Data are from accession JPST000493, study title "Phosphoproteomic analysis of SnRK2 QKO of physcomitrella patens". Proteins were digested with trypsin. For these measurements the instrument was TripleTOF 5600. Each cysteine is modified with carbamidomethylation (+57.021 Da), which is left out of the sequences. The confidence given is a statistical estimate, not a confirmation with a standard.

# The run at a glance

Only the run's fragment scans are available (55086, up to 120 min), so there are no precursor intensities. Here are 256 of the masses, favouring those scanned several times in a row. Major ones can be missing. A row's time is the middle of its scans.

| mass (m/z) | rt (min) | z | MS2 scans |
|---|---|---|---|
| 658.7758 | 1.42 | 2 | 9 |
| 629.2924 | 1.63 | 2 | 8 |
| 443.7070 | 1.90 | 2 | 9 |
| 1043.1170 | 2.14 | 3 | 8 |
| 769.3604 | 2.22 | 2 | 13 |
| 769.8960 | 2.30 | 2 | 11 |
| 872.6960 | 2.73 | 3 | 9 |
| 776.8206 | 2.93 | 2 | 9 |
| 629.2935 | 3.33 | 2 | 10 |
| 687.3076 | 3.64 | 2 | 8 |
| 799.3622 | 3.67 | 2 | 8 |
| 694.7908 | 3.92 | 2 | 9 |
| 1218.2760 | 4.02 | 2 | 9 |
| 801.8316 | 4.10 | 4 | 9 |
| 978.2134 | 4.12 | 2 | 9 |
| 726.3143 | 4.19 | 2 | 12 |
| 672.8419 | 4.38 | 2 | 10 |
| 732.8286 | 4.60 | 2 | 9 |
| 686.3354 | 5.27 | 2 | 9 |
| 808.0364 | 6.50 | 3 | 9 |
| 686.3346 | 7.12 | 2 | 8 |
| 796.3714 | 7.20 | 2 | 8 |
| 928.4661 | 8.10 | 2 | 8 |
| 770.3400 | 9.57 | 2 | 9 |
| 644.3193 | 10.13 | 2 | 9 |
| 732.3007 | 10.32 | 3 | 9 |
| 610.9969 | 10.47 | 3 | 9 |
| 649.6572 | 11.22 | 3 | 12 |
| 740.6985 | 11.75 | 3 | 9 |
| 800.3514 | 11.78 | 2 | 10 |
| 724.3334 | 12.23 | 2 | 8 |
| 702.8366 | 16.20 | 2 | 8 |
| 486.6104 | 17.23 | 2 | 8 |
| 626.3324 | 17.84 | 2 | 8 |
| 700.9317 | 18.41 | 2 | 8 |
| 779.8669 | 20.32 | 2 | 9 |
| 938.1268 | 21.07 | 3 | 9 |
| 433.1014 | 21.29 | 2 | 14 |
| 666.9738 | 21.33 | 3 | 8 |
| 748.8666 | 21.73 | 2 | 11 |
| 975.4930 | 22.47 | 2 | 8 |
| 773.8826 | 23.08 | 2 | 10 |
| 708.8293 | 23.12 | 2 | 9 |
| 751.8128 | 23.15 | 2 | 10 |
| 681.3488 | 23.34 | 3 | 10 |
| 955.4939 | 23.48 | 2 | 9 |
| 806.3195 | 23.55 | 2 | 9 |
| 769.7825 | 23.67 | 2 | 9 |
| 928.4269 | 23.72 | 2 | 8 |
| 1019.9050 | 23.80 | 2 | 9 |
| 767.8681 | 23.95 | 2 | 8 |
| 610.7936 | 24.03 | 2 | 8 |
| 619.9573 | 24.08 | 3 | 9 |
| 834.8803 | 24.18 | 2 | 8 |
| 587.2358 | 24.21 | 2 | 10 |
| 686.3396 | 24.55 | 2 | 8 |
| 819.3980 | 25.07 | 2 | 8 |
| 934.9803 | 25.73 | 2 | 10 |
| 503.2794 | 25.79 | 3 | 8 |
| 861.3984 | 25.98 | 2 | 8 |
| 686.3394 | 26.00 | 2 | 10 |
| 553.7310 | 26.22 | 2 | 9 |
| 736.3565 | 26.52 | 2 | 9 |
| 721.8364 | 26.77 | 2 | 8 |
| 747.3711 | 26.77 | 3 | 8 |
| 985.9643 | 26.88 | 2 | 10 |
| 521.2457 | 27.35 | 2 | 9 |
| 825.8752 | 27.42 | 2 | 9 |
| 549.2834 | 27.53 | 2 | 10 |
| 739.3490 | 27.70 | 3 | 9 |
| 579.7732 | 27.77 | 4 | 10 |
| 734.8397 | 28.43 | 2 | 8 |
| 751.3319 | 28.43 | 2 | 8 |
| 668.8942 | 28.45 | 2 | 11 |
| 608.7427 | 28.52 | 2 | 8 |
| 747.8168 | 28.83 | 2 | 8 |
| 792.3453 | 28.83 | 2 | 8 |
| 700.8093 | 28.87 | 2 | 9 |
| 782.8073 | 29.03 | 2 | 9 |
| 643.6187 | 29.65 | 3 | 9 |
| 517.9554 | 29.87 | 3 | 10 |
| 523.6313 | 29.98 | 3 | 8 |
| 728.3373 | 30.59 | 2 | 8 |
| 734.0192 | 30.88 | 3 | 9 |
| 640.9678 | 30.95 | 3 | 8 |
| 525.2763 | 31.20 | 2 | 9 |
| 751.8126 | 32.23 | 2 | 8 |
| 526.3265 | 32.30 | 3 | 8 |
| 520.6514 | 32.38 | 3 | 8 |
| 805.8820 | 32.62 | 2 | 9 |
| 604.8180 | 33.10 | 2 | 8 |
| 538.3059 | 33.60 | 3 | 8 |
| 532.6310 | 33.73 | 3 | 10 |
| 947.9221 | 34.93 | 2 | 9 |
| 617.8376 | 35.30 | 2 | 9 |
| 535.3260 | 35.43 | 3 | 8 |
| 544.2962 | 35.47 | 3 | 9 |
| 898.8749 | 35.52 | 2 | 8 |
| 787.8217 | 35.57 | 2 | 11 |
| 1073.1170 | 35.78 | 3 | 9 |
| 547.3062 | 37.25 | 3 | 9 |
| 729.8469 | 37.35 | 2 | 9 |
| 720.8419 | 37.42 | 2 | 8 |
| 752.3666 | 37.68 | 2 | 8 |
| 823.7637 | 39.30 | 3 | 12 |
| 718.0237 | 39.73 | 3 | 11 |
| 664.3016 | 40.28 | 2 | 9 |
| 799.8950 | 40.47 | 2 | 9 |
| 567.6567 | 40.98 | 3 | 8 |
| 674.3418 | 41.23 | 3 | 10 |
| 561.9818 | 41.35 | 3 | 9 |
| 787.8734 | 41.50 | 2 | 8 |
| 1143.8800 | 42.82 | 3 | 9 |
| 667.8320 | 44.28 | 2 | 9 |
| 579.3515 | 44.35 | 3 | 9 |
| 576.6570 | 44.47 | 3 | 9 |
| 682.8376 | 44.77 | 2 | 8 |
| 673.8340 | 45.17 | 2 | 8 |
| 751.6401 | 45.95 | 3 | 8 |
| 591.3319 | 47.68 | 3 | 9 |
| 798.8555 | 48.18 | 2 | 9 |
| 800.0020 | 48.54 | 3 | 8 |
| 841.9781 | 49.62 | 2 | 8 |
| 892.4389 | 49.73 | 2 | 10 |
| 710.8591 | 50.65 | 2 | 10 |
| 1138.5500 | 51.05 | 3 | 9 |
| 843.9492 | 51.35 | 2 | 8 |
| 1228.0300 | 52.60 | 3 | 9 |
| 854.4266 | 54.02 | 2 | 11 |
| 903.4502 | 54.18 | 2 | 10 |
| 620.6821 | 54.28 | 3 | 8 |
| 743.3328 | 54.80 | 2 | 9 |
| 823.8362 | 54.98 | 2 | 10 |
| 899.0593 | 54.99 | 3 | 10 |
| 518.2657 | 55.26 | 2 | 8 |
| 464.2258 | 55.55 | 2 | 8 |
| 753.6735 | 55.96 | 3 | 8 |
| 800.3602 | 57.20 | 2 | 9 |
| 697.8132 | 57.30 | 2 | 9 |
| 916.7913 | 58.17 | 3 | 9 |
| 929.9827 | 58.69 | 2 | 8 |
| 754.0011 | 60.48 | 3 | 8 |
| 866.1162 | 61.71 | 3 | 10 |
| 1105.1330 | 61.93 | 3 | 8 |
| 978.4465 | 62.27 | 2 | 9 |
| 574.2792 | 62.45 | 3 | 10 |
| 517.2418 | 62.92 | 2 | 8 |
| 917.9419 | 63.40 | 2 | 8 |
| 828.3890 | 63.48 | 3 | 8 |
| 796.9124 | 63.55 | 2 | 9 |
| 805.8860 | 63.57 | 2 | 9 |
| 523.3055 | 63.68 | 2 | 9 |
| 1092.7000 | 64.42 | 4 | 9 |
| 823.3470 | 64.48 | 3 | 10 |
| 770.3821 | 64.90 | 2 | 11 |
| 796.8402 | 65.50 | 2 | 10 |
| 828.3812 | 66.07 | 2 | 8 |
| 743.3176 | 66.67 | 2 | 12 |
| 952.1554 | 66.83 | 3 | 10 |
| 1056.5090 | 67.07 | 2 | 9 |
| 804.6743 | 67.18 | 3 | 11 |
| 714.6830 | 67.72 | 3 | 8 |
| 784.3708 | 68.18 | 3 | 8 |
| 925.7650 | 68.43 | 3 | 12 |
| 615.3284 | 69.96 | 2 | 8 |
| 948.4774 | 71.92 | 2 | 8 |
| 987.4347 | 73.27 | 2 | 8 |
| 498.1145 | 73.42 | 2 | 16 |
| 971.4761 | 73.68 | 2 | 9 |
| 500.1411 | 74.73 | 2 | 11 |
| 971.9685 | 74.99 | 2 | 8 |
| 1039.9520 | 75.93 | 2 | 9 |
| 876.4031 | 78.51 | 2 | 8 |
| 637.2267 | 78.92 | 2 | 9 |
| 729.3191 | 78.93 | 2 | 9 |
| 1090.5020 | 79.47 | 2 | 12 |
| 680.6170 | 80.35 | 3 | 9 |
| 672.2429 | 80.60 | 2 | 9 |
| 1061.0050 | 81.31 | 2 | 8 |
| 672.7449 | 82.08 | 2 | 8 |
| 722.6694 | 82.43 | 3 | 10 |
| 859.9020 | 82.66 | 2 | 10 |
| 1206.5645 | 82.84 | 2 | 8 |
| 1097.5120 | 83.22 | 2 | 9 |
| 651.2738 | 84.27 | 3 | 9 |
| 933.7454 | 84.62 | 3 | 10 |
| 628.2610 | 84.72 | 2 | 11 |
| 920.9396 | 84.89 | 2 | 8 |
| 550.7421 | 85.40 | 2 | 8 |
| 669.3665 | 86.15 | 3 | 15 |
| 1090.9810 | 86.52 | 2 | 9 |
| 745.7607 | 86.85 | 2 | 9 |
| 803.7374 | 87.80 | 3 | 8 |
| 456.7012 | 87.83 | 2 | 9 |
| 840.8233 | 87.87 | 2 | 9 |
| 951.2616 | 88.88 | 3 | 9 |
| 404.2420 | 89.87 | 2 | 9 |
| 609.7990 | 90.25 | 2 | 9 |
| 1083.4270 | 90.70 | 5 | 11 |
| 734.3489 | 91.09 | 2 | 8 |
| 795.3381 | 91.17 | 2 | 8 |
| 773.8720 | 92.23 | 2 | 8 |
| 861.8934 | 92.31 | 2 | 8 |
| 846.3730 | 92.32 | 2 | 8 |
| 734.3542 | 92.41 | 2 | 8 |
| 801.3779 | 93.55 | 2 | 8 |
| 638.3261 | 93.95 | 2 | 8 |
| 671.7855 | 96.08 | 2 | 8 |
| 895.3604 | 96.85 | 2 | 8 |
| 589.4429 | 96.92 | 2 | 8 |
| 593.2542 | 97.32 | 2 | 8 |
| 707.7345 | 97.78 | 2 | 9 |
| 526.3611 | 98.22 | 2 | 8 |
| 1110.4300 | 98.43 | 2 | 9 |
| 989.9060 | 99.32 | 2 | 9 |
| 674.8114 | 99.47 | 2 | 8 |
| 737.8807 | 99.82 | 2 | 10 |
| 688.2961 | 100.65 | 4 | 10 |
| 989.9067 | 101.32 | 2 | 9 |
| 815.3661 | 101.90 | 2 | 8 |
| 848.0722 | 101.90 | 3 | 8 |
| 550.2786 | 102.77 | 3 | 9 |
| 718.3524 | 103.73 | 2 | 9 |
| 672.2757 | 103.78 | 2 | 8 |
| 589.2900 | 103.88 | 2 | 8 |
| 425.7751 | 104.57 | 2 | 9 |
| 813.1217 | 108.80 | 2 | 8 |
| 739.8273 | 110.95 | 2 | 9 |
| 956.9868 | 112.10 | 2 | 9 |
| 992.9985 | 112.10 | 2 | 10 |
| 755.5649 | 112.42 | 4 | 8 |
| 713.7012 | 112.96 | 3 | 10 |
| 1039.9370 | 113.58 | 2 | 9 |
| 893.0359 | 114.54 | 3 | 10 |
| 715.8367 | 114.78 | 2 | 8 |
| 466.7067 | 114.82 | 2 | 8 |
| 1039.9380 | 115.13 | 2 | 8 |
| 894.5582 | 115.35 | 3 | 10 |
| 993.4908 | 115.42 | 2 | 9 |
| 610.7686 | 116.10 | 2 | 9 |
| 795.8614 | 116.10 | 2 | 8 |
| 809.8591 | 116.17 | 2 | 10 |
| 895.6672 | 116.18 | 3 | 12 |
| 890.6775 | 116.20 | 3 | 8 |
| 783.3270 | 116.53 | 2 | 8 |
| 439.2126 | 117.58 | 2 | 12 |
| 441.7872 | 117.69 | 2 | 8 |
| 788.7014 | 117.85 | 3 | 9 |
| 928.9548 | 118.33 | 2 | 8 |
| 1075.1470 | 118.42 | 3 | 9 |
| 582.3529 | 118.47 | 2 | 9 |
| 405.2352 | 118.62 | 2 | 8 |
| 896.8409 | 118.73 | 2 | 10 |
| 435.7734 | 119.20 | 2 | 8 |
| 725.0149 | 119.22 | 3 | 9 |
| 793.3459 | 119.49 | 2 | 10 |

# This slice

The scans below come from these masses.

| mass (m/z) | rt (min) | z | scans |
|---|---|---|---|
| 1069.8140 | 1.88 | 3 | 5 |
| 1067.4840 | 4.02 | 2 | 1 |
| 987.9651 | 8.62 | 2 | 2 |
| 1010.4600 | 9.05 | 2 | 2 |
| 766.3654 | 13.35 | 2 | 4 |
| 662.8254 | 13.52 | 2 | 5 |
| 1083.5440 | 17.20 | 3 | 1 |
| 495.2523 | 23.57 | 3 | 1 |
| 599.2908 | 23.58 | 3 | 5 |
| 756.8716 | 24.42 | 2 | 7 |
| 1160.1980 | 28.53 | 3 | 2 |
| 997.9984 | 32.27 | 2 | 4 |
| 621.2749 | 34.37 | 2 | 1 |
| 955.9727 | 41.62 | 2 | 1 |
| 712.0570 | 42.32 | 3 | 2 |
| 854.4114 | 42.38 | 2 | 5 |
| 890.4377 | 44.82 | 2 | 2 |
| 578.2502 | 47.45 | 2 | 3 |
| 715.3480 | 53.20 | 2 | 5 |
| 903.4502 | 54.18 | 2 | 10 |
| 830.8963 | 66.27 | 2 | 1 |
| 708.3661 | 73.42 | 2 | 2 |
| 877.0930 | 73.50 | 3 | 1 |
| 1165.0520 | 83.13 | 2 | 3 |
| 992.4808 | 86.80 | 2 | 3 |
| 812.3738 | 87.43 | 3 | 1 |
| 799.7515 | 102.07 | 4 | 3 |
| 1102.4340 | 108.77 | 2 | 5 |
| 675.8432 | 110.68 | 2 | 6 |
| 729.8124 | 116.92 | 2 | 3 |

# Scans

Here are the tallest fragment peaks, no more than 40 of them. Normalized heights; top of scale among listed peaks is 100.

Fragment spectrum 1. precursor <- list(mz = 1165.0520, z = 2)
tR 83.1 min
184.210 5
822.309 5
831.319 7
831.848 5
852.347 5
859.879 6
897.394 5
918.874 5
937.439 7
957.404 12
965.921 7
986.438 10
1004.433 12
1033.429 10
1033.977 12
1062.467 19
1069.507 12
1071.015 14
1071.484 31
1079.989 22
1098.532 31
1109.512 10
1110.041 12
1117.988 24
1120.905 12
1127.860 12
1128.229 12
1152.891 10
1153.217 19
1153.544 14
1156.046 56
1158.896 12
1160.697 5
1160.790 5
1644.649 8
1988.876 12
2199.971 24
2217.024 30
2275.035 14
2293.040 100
Leading candidate: no reliable match

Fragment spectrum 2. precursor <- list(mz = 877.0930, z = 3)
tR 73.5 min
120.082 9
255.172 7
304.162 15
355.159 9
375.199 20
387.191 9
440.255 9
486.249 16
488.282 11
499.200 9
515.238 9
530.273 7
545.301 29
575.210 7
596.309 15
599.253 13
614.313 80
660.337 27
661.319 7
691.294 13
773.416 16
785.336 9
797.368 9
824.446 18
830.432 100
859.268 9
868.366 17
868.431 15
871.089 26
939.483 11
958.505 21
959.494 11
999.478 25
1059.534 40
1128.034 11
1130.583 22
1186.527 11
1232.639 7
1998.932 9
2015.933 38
Leading candidate: VDTGLQPIDGTDGETATQGLDGLAER (0.99)
What each peak is:
* 830.43 = y8
* 614.31 = b6
* 1059.53 = y10
* 2015.93 = y20
* 545.30 = y5
* 660.34 = y6
* 871.09 = p-H2O 3+
* 999.48 = y20-H2O 2+
* 1130.58 = y11
* 958.51 = y9
* 375.20 = y3
* 824.45 = b8
* 773.42 = y7
* 486.25 = b5
* 304.16 = y2
* 596.31 = b6-H2O
* 939.48 = b9
* 488.28 = y4
* 355.16 = b4-H2O
* 1998.93 = y20-NH3
* 530.27 = y10 2+

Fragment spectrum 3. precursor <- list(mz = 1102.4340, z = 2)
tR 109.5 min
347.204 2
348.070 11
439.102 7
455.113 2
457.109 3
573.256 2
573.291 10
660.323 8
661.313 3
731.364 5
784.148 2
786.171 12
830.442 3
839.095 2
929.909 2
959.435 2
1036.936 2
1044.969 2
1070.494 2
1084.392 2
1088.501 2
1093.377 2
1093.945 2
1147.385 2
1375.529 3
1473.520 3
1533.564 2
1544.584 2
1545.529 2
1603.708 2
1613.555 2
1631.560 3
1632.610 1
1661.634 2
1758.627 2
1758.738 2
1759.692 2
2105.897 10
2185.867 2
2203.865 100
Leading candidate: MVGSAGSES(ph)DDEEVASPEAEK (0.35); or MVGSAGS(ph)ESDDEEVASPEAEK (0.35); or MVGS(ph)AGSESDDEEVASPEAEK (0.20)
Localization is not certain.
What each peak is under the best match:
* 2203.87 = p
* 573.29 = y5
* 660.32 = y6
* 731.36 = y7
* 1375.53 = b14-H3PO4
* 830.44 = y8
* 1631.56 = b16
* 1473.52 = b14
* 1758.63 = y16
* 1759.69 = b18-H3PO4
* 1070.49 = y10-H2O
* 1613.56 = b16-H2O
* 1088.50 = y10

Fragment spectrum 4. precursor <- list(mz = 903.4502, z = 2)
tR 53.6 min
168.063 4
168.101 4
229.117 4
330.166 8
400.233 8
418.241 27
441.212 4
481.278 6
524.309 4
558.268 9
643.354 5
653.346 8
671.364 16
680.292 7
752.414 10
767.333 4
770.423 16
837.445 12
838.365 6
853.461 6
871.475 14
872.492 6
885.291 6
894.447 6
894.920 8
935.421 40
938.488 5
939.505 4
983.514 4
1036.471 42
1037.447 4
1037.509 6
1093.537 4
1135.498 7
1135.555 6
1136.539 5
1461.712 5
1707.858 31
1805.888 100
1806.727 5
Leading candidate: VETLDLVTPASTPAS(ph)PK (0.95); or VETLDLVTPAST(ph)PASPK (0.05)
Localization is not certain.
What each peak is under the best match:
* 1805.89 = p
* 1036.47 = y10
* 935.42 = y9
* 770.42 = b7
* 671.36 = b6
* 871.48 = b8
* 837.45 = y9-H3PO4
* 752.41 = b7-H2O
* 558.27 = b5
* 894.92 = p-NH3 2+
* 653.35 = b6-H2O
* 330.17 = b3
* 680.29 = y6
* 481.28 = y5-H3PO4
* 853.46 = b8-H2O
* 894.45 = p-H2O 2+
* 1135.56 = y11
* 838.37 = y8
* 938.49 = y10-H3PO4
* 767.33 = y7
* 229.12 = b2

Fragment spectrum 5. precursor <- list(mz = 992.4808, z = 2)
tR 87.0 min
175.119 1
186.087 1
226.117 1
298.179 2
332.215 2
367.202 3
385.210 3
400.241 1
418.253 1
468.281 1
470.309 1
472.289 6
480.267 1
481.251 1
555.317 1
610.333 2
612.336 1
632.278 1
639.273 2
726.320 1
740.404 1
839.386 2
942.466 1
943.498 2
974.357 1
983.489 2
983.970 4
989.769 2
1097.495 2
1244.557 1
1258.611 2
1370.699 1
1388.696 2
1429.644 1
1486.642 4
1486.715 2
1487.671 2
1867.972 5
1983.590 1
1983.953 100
Leading candidate: SPLSIGGQFSNGLSS(ph)PSLR (0.80); or SPLSIGGQFSNGLS(ph)SPSLR (0.20)
Localization is not certain.
What each peak is under the best match:
* 1983.95 = p
* 472.29 = y4
* 1486.64 = y14
* 983.97 = p-NH3 2+
* 367.20 = b4-H2O
* 385.21 = b4
* 983.49 = p-H2O 2+
* 1097.50 = y10
* 1388.70 = y14-H3PO4
* 298.18 = b3
* 839.39 = y7
* 943.50 = p-H3PO4 2+
* 175.12 = y1
* 555.32 = b6
* 726.32 = y6
* 740.40 = b8
* 1244.56 = y11
* 1429.64 = y13
* 468.28 = int. PLSIG
* 612.34 = b7

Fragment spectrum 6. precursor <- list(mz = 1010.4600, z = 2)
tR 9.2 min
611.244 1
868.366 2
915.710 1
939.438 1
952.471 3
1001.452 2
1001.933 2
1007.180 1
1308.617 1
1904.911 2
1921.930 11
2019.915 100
Leading candidate: RS(ph)STVTSESNTVNSFAPR (0.20); or RSS(ph)TVTSESNTVNSFAPR (0.20); or RSST(ph)VTSESNTVNSFAPR (0.10)
Localization is not certain.
What each peak is under the best match:
* 2019.92 = p
* 1001.45 = p-H2O 2+
* 1001.93 = p-NH3 2+
* 1308.62 = y12
* 611.24 = b5

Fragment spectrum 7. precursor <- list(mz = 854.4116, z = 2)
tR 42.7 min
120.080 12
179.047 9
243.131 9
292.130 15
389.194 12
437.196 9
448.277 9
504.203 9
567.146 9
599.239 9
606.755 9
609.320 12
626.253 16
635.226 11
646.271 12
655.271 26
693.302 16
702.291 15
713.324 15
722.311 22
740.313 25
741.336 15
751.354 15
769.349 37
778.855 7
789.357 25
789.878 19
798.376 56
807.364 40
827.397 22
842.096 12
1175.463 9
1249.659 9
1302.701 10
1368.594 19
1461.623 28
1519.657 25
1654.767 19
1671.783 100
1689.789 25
Leading candidate: none found

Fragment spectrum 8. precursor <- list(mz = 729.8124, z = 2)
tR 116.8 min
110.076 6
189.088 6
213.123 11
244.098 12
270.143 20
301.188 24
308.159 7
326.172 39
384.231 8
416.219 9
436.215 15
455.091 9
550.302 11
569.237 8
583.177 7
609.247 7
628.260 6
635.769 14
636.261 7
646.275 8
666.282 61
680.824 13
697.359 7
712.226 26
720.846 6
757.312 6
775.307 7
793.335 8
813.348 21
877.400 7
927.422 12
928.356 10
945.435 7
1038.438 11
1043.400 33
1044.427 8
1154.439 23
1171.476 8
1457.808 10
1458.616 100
Leading candidate: STVQDDFPST(ph)PGK (0.90); or STVQDDFPS(ph)TPGK (0.10)
Localization is not certain.
What each peak is under the best match:
* 1458.62 = p
* 666.28 = y6
* 1043.40 = y9
* 301.19 = y3
* 1154.44 = y10-NH3
* 813.35 = y7
* 270.14 = b3-H2O
* 635.77 = y11 2+
* 680.82 = p-H3PO4 2+
* 416.22 = b4
* 384.23 = y4-H3PO4
* 569.24 = y5
* 646.28 = b6
* 793.34 = b7
* 1171.48 = y10
* 945.44 = y9-H3PO4
* 189.09 = b2
* 628.26 = b6-H2O

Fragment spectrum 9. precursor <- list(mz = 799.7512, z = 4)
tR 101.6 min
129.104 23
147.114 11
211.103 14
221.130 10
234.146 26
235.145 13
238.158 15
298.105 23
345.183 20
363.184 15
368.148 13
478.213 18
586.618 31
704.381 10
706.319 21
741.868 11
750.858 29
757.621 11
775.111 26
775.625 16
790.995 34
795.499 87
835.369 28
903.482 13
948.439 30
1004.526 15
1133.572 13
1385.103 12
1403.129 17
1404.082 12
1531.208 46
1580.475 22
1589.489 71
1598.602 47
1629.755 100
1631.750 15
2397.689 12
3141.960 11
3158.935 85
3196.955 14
Leading candidate: unidentified

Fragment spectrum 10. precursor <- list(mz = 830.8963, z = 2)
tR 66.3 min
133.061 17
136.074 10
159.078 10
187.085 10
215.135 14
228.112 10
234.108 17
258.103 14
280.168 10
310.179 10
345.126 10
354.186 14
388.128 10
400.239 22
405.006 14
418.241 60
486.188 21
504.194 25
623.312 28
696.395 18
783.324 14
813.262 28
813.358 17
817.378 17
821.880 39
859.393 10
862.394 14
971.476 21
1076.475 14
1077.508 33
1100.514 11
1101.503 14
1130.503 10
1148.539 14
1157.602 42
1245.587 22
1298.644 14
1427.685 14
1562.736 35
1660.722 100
Leading candidate: EESGTPSLGLEVVETN (0.85)
What each peak is:
* 1157.60 = y11
* 504.19 = b5
* 971.48 = b10
* 486.19 = b5-H2O
* 133.06 = y1
* 234.11 = y2
* 1298.64 = b13
* 1427.69 = b14
* 1100.51 = b11

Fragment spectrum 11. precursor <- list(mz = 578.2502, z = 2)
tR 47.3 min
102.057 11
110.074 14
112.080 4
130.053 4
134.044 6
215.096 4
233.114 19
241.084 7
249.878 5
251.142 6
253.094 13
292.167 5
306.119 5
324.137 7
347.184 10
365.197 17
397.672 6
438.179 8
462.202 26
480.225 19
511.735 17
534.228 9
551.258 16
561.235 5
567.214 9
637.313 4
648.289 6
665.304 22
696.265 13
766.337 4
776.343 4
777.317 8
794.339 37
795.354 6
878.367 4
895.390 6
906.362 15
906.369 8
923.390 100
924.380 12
Leading candidate: unidentified

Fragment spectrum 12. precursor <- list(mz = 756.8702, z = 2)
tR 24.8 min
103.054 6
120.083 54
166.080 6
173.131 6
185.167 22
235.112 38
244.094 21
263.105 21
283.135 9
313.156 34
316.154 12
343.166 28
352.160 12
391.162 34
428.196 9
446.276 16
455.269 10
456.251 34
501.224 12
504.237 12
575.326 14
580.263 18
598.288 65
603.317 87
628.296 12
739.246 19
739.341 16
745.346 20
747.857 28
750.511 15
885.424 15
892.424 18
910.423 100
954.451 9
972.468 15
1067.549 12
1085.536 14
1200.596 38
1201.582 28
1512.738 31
Leading candidate: LVDQFPGQSIDFF (0.70)
What each peak is:
* 910.42 = y8
* 603.32 = b5
* 598.29 = int. PGQSID
* 120.08 = imm. F
* 1200.60 = b11
* 313.16 = y2
* 391.16 = int. DQF
* 456.25 = b4
* 1512.74 = p
* 747.86 = p-H2O 2+
* 185.17 = a2
* 263.11 = int. DF
* 244.09 = int. DQ
* 892.42 = y8-H2O
* 739.34 = y6-NH3
* 972.47 = b9
* 316.15 = int. SID
* 628.30 = y5
* 1067.55 = b10-H2O
* 954.45 = b9-H2O

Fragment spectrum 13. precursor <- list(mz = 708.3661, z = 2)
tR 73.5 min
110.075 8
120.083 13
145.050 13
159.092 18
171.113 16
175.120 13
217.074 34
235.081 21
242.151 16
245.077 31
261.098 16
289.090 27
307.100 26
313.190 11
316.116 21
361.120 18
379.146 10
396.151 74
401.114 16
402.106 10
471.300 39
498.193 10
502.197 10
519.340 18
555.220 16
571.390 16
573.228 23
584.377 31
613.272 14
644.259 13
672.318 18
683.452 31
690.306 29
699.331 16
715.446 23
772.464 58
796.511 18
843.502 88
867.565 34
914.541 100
Leading candidate: DEAWAAGGSGILLR (0.99)
What each peak is:
* 914.54 = y10
* 843.50 = y9
* 772.46 = y8
* 245.08 = b2
* 573.23 = b5
* 715.45 = y7
* 316.12 = b3
* 159.09 = imm. W
* 555.22 = b5-H2O
* 171.11 = int. GI
* 571.39 = y5
* 175.12 = y1
* 644.26 = b6
* 502.20 = b4

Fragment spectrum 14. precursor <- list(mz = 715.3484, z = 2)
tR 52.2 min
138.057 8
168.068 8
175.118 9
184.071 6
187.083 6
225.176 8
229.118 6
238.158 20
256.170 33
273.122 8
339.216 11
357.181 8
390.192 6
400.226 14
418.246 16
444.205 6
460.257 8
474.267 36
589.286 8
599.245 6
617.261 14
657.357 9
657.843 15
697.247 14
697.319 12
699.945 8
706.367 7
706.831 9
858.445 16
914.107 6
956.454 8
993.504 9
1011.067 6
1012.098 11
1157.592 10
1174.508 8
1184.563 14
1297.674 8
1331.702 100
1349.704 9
Leading candidate: RLS(ph)GTFVDAIDR (0.90)
What each peak is:
* 474.27 = y4
* 858.45 = b8-H3PO4
* 339.22 = b3-H3PO4
* 1157.59 = b11-H3PO4
* 175.12 = y1
* 706.83 = p-NH3 2+
* 993.50 = y9
* 589.29 = y5
* 273.12 = y2-NH3

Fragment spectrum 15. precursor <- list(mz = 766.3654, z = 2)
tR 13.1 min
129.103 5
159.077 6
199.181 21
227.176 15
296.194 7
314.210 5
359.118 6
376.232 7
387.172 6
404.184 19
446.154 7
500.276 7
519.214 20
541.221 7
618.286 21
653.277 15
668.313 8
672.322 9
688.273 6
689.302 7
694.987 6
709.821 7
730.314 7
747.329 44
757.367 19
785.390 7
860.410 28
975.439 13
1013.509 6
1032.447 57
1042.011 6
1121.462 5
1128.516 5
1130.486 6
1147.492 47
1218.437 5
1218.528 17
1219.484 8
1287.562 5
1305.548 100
Leading candidate: LLSADGDIEVDRND (0.99)
What each peak is:
* 1305.55 = y12
* 1032.45 = y9
* 1147.49 = y10
* 747.33 = y6
* 860.41 = y7
* 618.29 = y5
* 199.18 = a2
* 519.21 = y4
* 757.37 = p-H2O 2+
* 404.18 = y3
* 1218.53 = y11
* 227.18 = b2
* 653.28 = y12 2+
* 975.44 = y8
* 672.32 = b7
* 500.28 = b5
* 730.31 = y6-NH3
* 296.19 = b3-H2O
* 709.82 = y13 2+
* 785.39 = b8
* 159.08 = int. SA
* 359.12 = int. ADGD
* 1013.51 = b10
* 314.21 = b3
* 1287.56 = y12-H2O

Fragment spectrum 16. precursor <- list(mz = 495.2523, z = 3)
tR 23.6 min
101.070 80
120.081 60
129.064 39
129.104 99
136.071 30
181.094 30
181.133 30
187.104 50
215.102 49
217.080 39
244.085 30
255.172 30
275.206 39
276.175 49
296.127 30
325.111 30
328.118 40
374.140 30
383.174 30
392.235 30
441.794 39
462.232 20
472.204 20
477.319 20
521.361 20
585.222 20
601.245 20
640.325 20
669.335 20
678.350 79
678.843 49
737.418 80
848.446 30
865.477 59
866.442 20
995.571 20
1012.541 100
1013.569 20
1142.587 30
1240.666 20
Leading candidate: GADVEFQSEVFKK (0.99)
What each peak is:
* 1012.54 = y8
* 101.07 = a2
* 737.42 = y6
* 678.35 = y11 2+
* 120.08 = imm. F
* 865.48 = y7
* 215.10 = int. DV
* 129.06 = b2
* 217.08 = int. SE
* 275.21 = y2
* 848.45 = y7-NH3
* 1240.67 = y10
* 472.20 = b5
* 669.34 = b12 2+

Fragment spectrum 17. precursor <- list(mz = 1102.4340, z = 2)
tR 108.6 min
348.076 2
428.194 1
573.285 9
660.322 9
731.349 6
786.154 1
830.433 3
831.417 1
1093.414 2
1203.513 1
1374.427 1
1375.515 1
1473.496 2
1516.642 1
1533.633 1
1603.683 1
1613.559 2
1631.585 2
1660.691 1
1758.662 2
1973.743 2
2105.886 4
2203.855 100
Leading candidate: MVGSAGSES(ph)DDEEVASPEAEK (0.50); or MVGSAGS(ph)ESDDEEVASPEAEK (0.35)
Localization is not certain.
What each peak is under the best match:
* 2203.86 = p
* 573.29 = y5
* 660.32 = y6
* 731.35 = y7
* 830.43 = y8
* 1631.59 = b16
* 1613.56 = b16-H2O
* 1093.41 = p-H2O 2+
* 1758.66 = y16
* 1973.74 = y19
* 1473.50 = b14
* 1516.64 = y14-H3PO4
* 1660.69 = y16-H3PO4
* 1374.43 = b13
* 428.19 = b5-H2O
* 1603.68 = y15-H3PO4
* 1375.52 = b14-H3PO4

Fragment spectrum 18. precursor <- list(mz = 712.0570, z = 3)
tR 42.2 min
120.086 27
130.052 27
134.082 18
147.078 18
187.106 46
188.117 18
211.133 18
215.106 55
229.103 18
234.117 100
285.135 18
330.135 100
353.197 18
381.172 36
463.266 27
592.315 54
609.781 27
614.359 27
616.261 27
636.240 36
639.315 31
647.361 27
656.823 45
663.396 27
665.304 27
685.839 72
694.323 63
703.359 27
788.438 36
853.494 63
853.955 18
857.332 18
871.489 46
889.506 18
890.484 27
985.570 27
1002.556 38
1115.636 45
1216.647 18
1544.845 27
Leading candidate: DVDVPVVGGHAGITILPLFSQ (0.90)
What each peak is:
* 330.14 = b3
* 853.49 = y17 2+
* 215.11 = b2
* 187.11 = a2
* 130.05 = y1-NH3
* 985.57 = b20-H2O 2+
* 147.08 = y1
* 1216.65 = b13

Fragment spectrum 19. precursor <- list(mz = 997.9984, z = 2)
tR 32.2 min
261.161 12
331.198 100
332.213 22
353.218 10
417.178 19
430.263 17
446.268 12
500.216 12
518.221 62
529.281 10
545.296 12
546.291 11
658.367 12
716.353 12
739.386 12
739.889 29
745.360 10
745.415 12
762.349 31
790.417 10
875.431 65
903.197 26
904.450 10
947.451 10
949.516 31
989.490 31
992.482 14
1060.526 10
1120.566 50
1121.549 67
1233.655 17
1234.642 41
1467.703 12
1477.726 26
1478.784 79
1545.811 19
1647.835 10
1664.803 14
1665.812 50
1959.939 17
Leading candidate: (pyro)-QTGFTPFIGNGFSLDVPSK (0.99)
What each peak is:
* 331.20 = y3
* 875.43 = b8
* 518.22 = b5
* 1120.57 = y11
* 762.35 = b7
* 989.49 = p-NH3 2+
* 949.52 = y9
* 417.18 = b4
* 430.26 = y4
* 1233.66 = y12
* 1664.80 = b16
* 739.39 = y14 2+
* 745.42 = y7
* 261.16 = int. FI
* 500.22 = b5-H2O
* 545.30 = y5
* 529.28 = int. PFIGN

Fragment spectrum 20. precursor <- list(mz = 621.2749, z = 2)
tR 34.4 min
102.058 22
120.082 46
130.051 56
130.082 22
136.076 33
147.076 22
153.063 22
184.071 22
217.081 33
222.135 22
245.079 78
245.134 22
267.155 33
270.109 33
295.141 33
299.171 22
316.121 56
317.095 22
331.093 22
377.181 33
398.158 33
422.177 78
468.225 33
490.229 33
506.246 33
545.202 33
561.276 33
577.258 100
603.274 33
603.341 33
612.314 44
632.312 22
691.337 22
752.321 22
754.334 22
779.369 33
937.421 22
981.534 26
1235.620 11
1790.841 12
Leading candidate: DEAFFAANASAQ (0.99)
What each peak is:
* 245.08 = b2
* 130.05 = y1-NH3
* 316.12 = b3
* 120.08 = imm. F
* 490.23 = y5
* 217.08 = a2
* 561.28 = y6
* 779.37 = y8
* 147.08 = y1
* 632.31 = y7
* 752.32 = b7
* 937.42 = b9

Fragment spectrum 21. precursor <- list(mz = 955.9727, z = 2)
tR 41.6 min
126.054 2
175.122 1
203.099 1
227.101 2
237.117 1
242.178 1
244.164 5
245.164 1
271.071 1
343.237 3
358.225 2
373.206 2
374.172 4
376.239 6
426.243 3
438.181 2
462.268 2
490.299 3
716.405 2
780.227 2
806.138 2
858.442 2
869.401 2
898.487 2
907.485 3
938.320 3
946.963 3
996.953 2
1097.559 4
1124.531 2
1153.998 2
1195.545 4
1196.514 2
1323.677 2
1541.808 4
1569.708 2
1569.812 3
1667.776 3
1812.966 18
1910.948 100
Leading candidate: RS(ph)LSGSTLNAGAPEFVPK (0.85)
What each peak is:
* 244.16 = y2
* 1195.55 = b12
* 1097.56 = b12-H3PO4
* 946.96 = p-H2O 2+
* 1667.78 = b16
* 1569.81 = b16-H3PO4
* 426.24 = b4-H3PO4
* 343.24 = y3
* 490.30 = y4
* 716.41 = y6
* 898.49 = b9-H3PO4
* 869.40 = y17-NH3 2+
* 1124.53 = b11
* 1323.68 = b14-H3PO4

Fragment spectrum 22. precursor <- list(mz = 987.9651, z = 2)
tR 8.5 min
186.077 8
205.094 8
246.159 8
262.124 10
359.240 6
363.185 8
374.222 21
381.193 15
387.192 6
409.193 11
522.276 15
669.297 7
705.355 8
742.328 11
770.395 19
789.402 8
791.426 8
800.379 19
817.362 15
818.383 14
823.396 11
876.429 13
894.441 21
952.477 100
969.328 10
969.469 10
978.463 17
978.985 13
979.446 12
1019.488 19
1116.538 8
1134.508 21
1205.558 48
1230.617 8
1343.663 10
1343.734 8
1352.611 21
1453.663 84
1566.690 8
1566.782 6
Leading candidate: GFGFITFADENAMNEAIK (0.99)
What each peak is:
* 1453.66 = y13
* 1205.56 = y11
* 1134.51 = y10
* 1352.61 = y12
* 1019.49 = y9
* 770.40 = b7
* 381.19 = a4
* 522.28 = b5
* 978.99 = p-H2O 2+
* 979.45 = p-NH3 2+
* 409.19 = b4
* 262.12 = b3
* 205.09 = b2
* 705.36 = y6
* 1566.78 = y14

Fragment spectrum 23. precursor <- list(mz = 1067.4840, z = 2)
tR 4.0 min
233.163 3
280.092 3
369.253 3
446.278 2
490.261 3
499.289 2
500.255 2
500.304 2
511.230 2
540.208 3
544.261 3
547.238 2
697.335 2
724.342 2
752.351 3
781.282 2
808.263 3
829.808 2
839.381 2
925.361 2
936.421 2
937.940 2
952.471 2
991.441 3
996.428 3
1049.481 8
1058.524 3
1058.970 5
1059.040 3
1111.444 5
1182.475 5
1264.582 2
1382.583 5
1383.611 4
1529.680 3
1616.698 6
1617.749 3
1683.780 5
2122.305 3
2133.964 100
Leading candidate: FIAGESFSLADAFHTPYM(ox)N (0.99)
What each peak is:
* 1616.70 = y14
* 1111.44 = y9
* 1182.48 = y10
* 1382.58 = y12
* 1058.97 = p-NH3 2+
* 540.21 = y4
* 233.16 = a2
* 280.09 = y2
* 752.35 = b7
* 996.43 = y8
* 1529.68 = y13
* 500.26 = b5-H2O
* 839.38 = b8
* 925.36 = y7
* 952.47 = b9

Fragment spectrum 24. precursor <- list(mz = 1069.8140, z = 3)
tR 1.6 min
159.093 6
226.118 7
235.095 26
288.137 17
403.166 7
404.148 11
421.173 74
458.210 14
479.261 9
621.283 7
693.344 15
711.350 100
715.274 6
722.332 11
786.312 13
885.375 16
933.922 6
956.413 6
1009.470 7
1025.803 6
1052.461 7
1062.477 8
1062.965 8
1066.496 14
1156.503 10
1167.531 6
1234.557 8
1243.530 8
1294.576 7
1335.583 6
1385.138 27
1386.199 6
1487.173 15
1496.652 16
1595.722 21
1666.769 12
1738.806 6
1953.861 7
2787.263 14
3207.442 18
Leading candidate: MTPQPGVPAEECGAAVAAESSTGTWTTVWTD (0.90)
What each peak is:
* 711.35 = b7
* 421.17 = y3
* 235.10 = y2
* 1595.72 = b16
* 3207.44 = p
* 288.14 = int. TW
* 1496.65 = b15
* 693.34 = b7-H2O
* 458.21 = b4
* 1066.50 = y9
* 2787.26 = b28
* 1666.77 = b17
* 722.33 = y6
* 479.26 = int. PQPGV
* 1009.47 = y8
* 621.28 = y5
* 226.12 = int. PQ
* 1953.86 = b20
* 403.17 = y3-H2O
* 1167.53 = y10
* 159.09 = imm. W

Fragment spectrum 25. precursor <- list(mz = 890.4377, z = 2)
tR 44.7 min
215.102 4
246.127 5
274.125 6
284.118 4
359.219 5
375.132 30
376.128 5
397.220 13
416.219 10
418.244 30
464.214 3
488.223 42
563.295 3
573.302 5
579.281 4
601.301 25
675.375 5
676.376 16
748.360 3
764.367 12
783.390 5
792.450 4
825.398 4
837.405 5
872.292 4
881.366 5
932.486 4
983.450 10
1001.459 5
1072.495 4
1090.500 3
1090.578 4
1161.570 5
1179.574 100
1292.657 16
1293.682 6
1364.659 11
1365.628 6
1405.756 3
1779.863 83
Leading candidate: DVCIIPVSAHGTNPASAA (0.90)
What each peak is:
* 1179.57 = y13
* 1779.86 = p
* 488.22 = b4
* 375.13 = b3
* 601.30 = b5
* 1292.66 = y14
* 1364.66 = b13
* 416.22 = y5
* 983.45 = y11
* 837.41 = b17-NH3 2+
* 573.30 = a5
* 783.39 = y16 2+
* 1161.57 = y13-H2O
* 215.10 = b2
* 1405.76 = y15

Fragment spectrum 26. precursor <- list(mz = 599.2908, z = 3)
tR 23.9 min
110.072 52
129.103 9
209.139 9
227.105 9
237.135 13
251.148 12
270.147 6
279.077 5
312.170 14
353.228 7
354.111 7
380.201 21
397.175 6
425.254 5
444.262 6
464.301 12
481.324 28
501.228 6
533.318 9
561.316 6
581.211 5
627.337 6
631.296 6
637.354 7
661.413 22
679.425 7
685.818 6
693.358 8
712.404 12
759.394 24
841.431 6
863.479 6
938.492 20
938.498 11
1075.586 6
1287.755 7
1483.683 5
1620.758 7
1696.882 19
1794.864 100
Leading candidate: IHWHGKWTT(ph)KEHR (0.35); or IHWHGKWT(ph)TKEHR (0.25)
Localization is not certain.
What each peak is under the best match:
* 110.07 = imm. H
* 759.39 = b6
* 380.20 = b6 2+
* 251.15 = b2

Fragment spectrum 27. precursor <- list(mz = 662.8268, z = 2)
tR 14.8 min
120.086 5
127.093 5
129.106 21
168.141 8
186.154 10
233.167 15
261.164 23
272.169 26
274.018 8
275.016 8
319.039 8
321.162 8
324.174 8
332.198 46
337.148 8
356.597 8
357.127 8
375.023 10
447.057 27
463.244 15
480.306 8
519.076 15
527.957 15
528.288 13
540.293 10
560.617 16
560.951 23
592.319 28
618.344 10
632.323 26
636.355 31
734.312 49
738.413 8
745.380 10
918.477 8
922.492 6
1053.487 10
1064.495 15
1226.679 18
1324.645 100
Leading candidate: FLAMKPPTS(ph)PR (0.90); or FLAMKPPT(ph)SPR (0.05)
Localization is not certain.
What each peak is under the best match:
* 1324.65 = p
* 734.31 = y6
* 332.20 = b3
* 636.36 = y6-H3PO4
* 272.17 = y2
* 261.16 = b2
* 233.17 = a2
* 463.24 = b4
* 1064.50 = y9
* 1053.49 = b9

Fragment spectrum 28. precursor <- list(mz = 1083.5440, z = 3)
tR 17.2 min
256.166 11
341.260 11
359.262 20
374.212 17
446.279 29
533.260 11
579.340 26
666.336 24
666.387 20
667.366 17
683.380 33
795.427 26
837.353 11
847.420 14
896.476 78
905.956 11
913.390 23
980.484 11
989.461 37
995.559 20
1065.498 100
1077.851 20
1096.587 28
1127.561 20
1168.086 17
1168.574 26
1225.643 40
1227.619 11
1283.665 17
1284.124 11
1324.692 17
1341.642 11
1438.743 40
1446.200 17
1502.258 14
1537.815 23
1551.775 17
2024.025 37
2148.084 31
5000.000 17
Leading candidate: AAIIENAPAESTIDESVVNVETVTESGYIVK (0.90)
What each peak is:
* 896.48 = y8
* 1438.74 = y13
* 1225.64 = y11
* 2024.03 = b20
* 683.38 = b7
* 1096.59 = y10
* 579.34 = y5
* 795.43 = y7
* 1168.57 = b12
* 666.34 = b7-NH3
* 1537.82 = y14
* 666.39 = y6
* 995.56 = y9
* 359.26 = y3
* 1283.67 = y24 2+
* 1324.69 = y12
* 256.17 = b3

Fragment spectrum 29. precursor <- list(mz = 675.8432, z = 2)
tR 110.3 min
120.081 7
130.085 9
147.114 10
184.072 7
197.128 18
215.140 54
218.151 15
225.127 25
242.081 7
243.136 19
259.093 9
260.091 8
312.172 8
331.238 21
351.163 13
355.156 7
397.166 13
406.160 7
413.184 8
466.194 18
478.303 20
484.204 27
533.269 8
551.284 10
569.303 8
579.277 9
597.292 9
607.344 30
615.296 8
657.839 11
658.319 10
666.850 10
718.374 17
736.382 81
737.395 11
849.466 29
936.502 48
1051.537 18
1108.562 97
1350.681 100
Leading candidate: ELGDSLEEFLAK (0.99)
What each peak is:
* 1350.68 = p
* 1108.56 = y10
* 736.38 = y6
* 215.14 = a2
* 936.50 = y8
* 607.34 = y5
* 849.47 = y7
* 484.20 = b5-H2O
* 225.13 = b2-H2O
* 331.24 = y3
* 478.30 = y4
* 243.14 = b2
* 1051.54 = y9
* 718.37 = y6-H2O
* 218.15 = y2
* 397.17 = b4-H2O
* 147.11 = y1
* 666.85 = p-H2O 2+
* 259.09 = int. EE
* 597.29 = b6-H2O
* 130.09 = y1-NH3
* 260.09 = int. GDS
* 615.30 = b6
* 120.08 = imm. F
* 406.16 = int. EEF

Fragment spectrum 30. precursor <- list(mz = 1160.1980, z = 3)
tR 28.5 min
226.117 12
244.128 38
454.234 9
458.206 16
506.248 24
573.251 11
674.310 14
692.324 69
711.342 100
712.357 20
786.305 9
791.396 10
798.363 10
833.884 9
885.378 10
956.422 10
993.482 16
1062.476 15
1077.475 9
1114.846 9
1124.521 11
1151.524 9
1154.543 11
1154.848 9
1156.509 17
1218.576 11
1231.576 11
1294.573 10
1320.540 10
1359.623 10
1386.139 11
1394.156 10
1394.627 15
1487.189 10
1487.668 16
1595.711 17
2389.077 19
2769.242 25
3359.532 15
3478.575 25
Relative to scan 24, this peptide measures about 271.15 Da heavier. The peaks in common include that scan's b4, b7 and b16. Shifted by that mass: that scan's y2 to 506.25 (y5 here), y3 to 692.32 (y6 here), y6 to 993.48 (y9 here).
Leading candidate: MTPQPGVPAEECGAAVAAESSTGTWTTVWTDGLT (0.60)
What each peak is:
* 711.34 = b7
* 692.32 = y6
* 3478.58 = p
* 2769.24 = b28-H2O
* 506.25 = y5
* 1595.71 = b16
* 458.21 = b4
* 993.48 = y9
* 3359.53 = b33
* 674.31 = y6-H2O
* 226.12 = int. PQ
* 1154.54 = p-NH3 3+
* 791.40 = y7

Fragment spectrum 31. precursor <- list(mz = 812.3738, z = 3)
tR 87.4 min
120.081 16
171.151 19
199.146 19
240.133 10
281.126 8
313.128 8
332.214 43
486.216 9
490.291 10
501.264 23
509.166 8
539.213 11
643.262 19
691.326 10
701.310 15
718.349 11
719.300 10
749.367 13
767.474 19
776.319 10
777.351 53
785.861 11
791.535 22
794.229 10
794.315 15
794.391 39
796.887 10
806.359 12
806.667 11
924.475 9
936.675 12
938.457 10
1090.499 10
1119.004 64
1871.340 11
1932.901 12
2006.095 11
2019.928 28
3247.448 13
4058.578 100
Leading candidate: VVGCSGGIGEDEHDVTWFTLEK (0.90)
What each peak is:
* 1119.00 = y20 2+
* 2019.93 = y18
* 171.15 = a2
* 199.15 = b2
* 120.08 = imm. F
* 806.36 = p-H2O 3+
* 1932.90 = y17
* 490.29 = y4
* 938.46 = y16 2+
* 1090.50 = y19 2+
* 924.48 = y7

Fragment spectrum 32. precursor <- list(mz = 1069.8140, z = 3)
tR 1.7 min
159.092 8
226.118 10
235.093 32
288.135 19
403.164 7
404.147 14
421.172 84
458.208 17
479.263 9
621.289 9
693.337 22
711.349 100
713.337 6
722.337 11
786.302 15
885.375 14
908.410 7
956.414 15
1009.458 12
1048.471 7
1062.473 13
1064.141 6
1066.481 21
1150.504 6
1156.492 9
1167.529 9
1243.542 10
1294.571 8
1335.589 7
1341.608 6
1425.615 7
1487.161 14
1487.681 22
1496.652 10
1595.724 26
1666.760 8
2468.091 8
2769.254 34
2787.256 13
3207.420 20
Same precursor as scan 24 and at about the same time. Recurring here: that scan's b28, y2, y3, y5, y6, y8, y9 and y10.
Leading candidate: MTPQPGVPAEECGAAVAAESSTGTWTTVWTD (0.99)
What each peak is:
* 711.35 = b7
* 421.17 = y3
* 2769.25 = b28-H2O
* 235.09 = y2
* 1595.72 = b16
* 693.34 = b7-H2O
* 1066.48 = y9
* 3207.42 = p
* 288.14 = int. TW
* 458.21 = b4
* 2787.26 = b28
* 1009.46 = y8
* 722.34 = y6
* 226.12 = int. PQ
* 1496.65 = b15
* 1167.53 = y10
* 621.29 = y5
* 479.26 = int. PQPGV
* 1666.76 = b17
* 159.09 = imm. W
* 2468.09 = b25-H2O
* 403.16 = y3-H2O
* 1048.47 = y9-H2O
* 908.41 = y7
* 1425.62 = b14
* 1064.14 = p-NH3 3+
* 1341.61 = y12

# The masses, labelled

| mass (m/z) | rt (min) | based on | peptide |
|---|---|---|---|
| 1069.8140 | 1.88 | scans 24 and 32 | MTPQPGVPAEECGAAVAAESSTGTWTTVWTD |
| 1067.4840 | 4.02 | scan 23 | FIAGESFSLADAFHTPYM(ox)N |
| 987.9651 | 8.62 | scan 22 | GFGFITFADENAMNEAIK |
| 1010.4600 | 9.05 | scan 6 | RS(ph)STVTSESNTVNSFAPR (only a guess) |
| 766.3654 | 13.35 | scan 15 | LLSADGDIEVDRND |
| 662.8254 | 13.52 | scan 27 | FLAMKPPTS(ph)PR (site uncertain) |
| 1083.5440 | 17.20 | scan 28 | AAIIENAPAESTIDESVVNVETVTESGYIVK |
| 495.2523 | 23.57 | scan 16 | GADVEFQSEVFKK |
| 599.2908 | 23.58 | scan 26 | IHWHGKWTT(ph)KEHR (only a guess) |
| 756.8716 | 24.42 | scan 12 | LVDQFPGQSIDFF (uncertain) |
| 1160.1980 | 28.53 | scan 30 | MTPQPGVPAEECGAAVAAESSTGTWTTVWTDGLT (uncertain) |
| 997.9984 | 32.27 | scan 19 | (pyro)-QTGFTPFIGNGFSLDVPSK |
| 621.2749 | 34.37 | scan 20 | DEAFFAANASAQ |
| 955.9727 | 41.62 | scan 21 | RS(ph)LSGSTLNAGAPEFVPK |
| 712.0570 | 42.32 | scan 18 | DVDVPVVGGHAGITILPLFSQ |
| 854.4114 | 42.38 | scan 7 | no label |
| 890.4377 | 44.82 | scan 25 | DVCIIPVSAHGTNPASAA |
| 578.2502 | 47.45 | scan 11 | no label |
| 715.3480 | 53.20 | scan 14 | RLS(ph)GTFVDAIDR |
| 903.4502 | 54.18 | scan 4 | VETLDLVTPASTPAS(ph)PK (site uncertain) |
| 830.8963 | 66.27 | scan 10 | EESGTPSLGLEVVETN |
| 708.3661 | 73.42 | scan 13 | DEAWAAGGSGILLR |
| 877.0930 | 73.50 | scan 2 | VDTGLQPIDGTDGETATQGLDGLAER |
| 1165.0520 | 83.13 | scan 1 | no label |
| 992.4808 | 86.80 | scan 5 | SPLSIGGQFSNGLSS(ph)PSLR (site uncertain) |
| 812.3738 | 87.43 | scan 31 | VVGCSGGIGEDEHDVTWFTLEK |
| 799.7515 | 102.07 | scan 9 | no label |
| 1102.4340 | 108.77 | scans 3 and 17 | MVGSAGSES(ph)DDEEVASPEAEK (site uncertain) |
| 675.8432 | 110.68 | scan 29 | ELGDSLEEFLAK |
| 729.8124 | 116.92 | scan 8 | STVQDDFPST(ph)PGK (site uncertain) |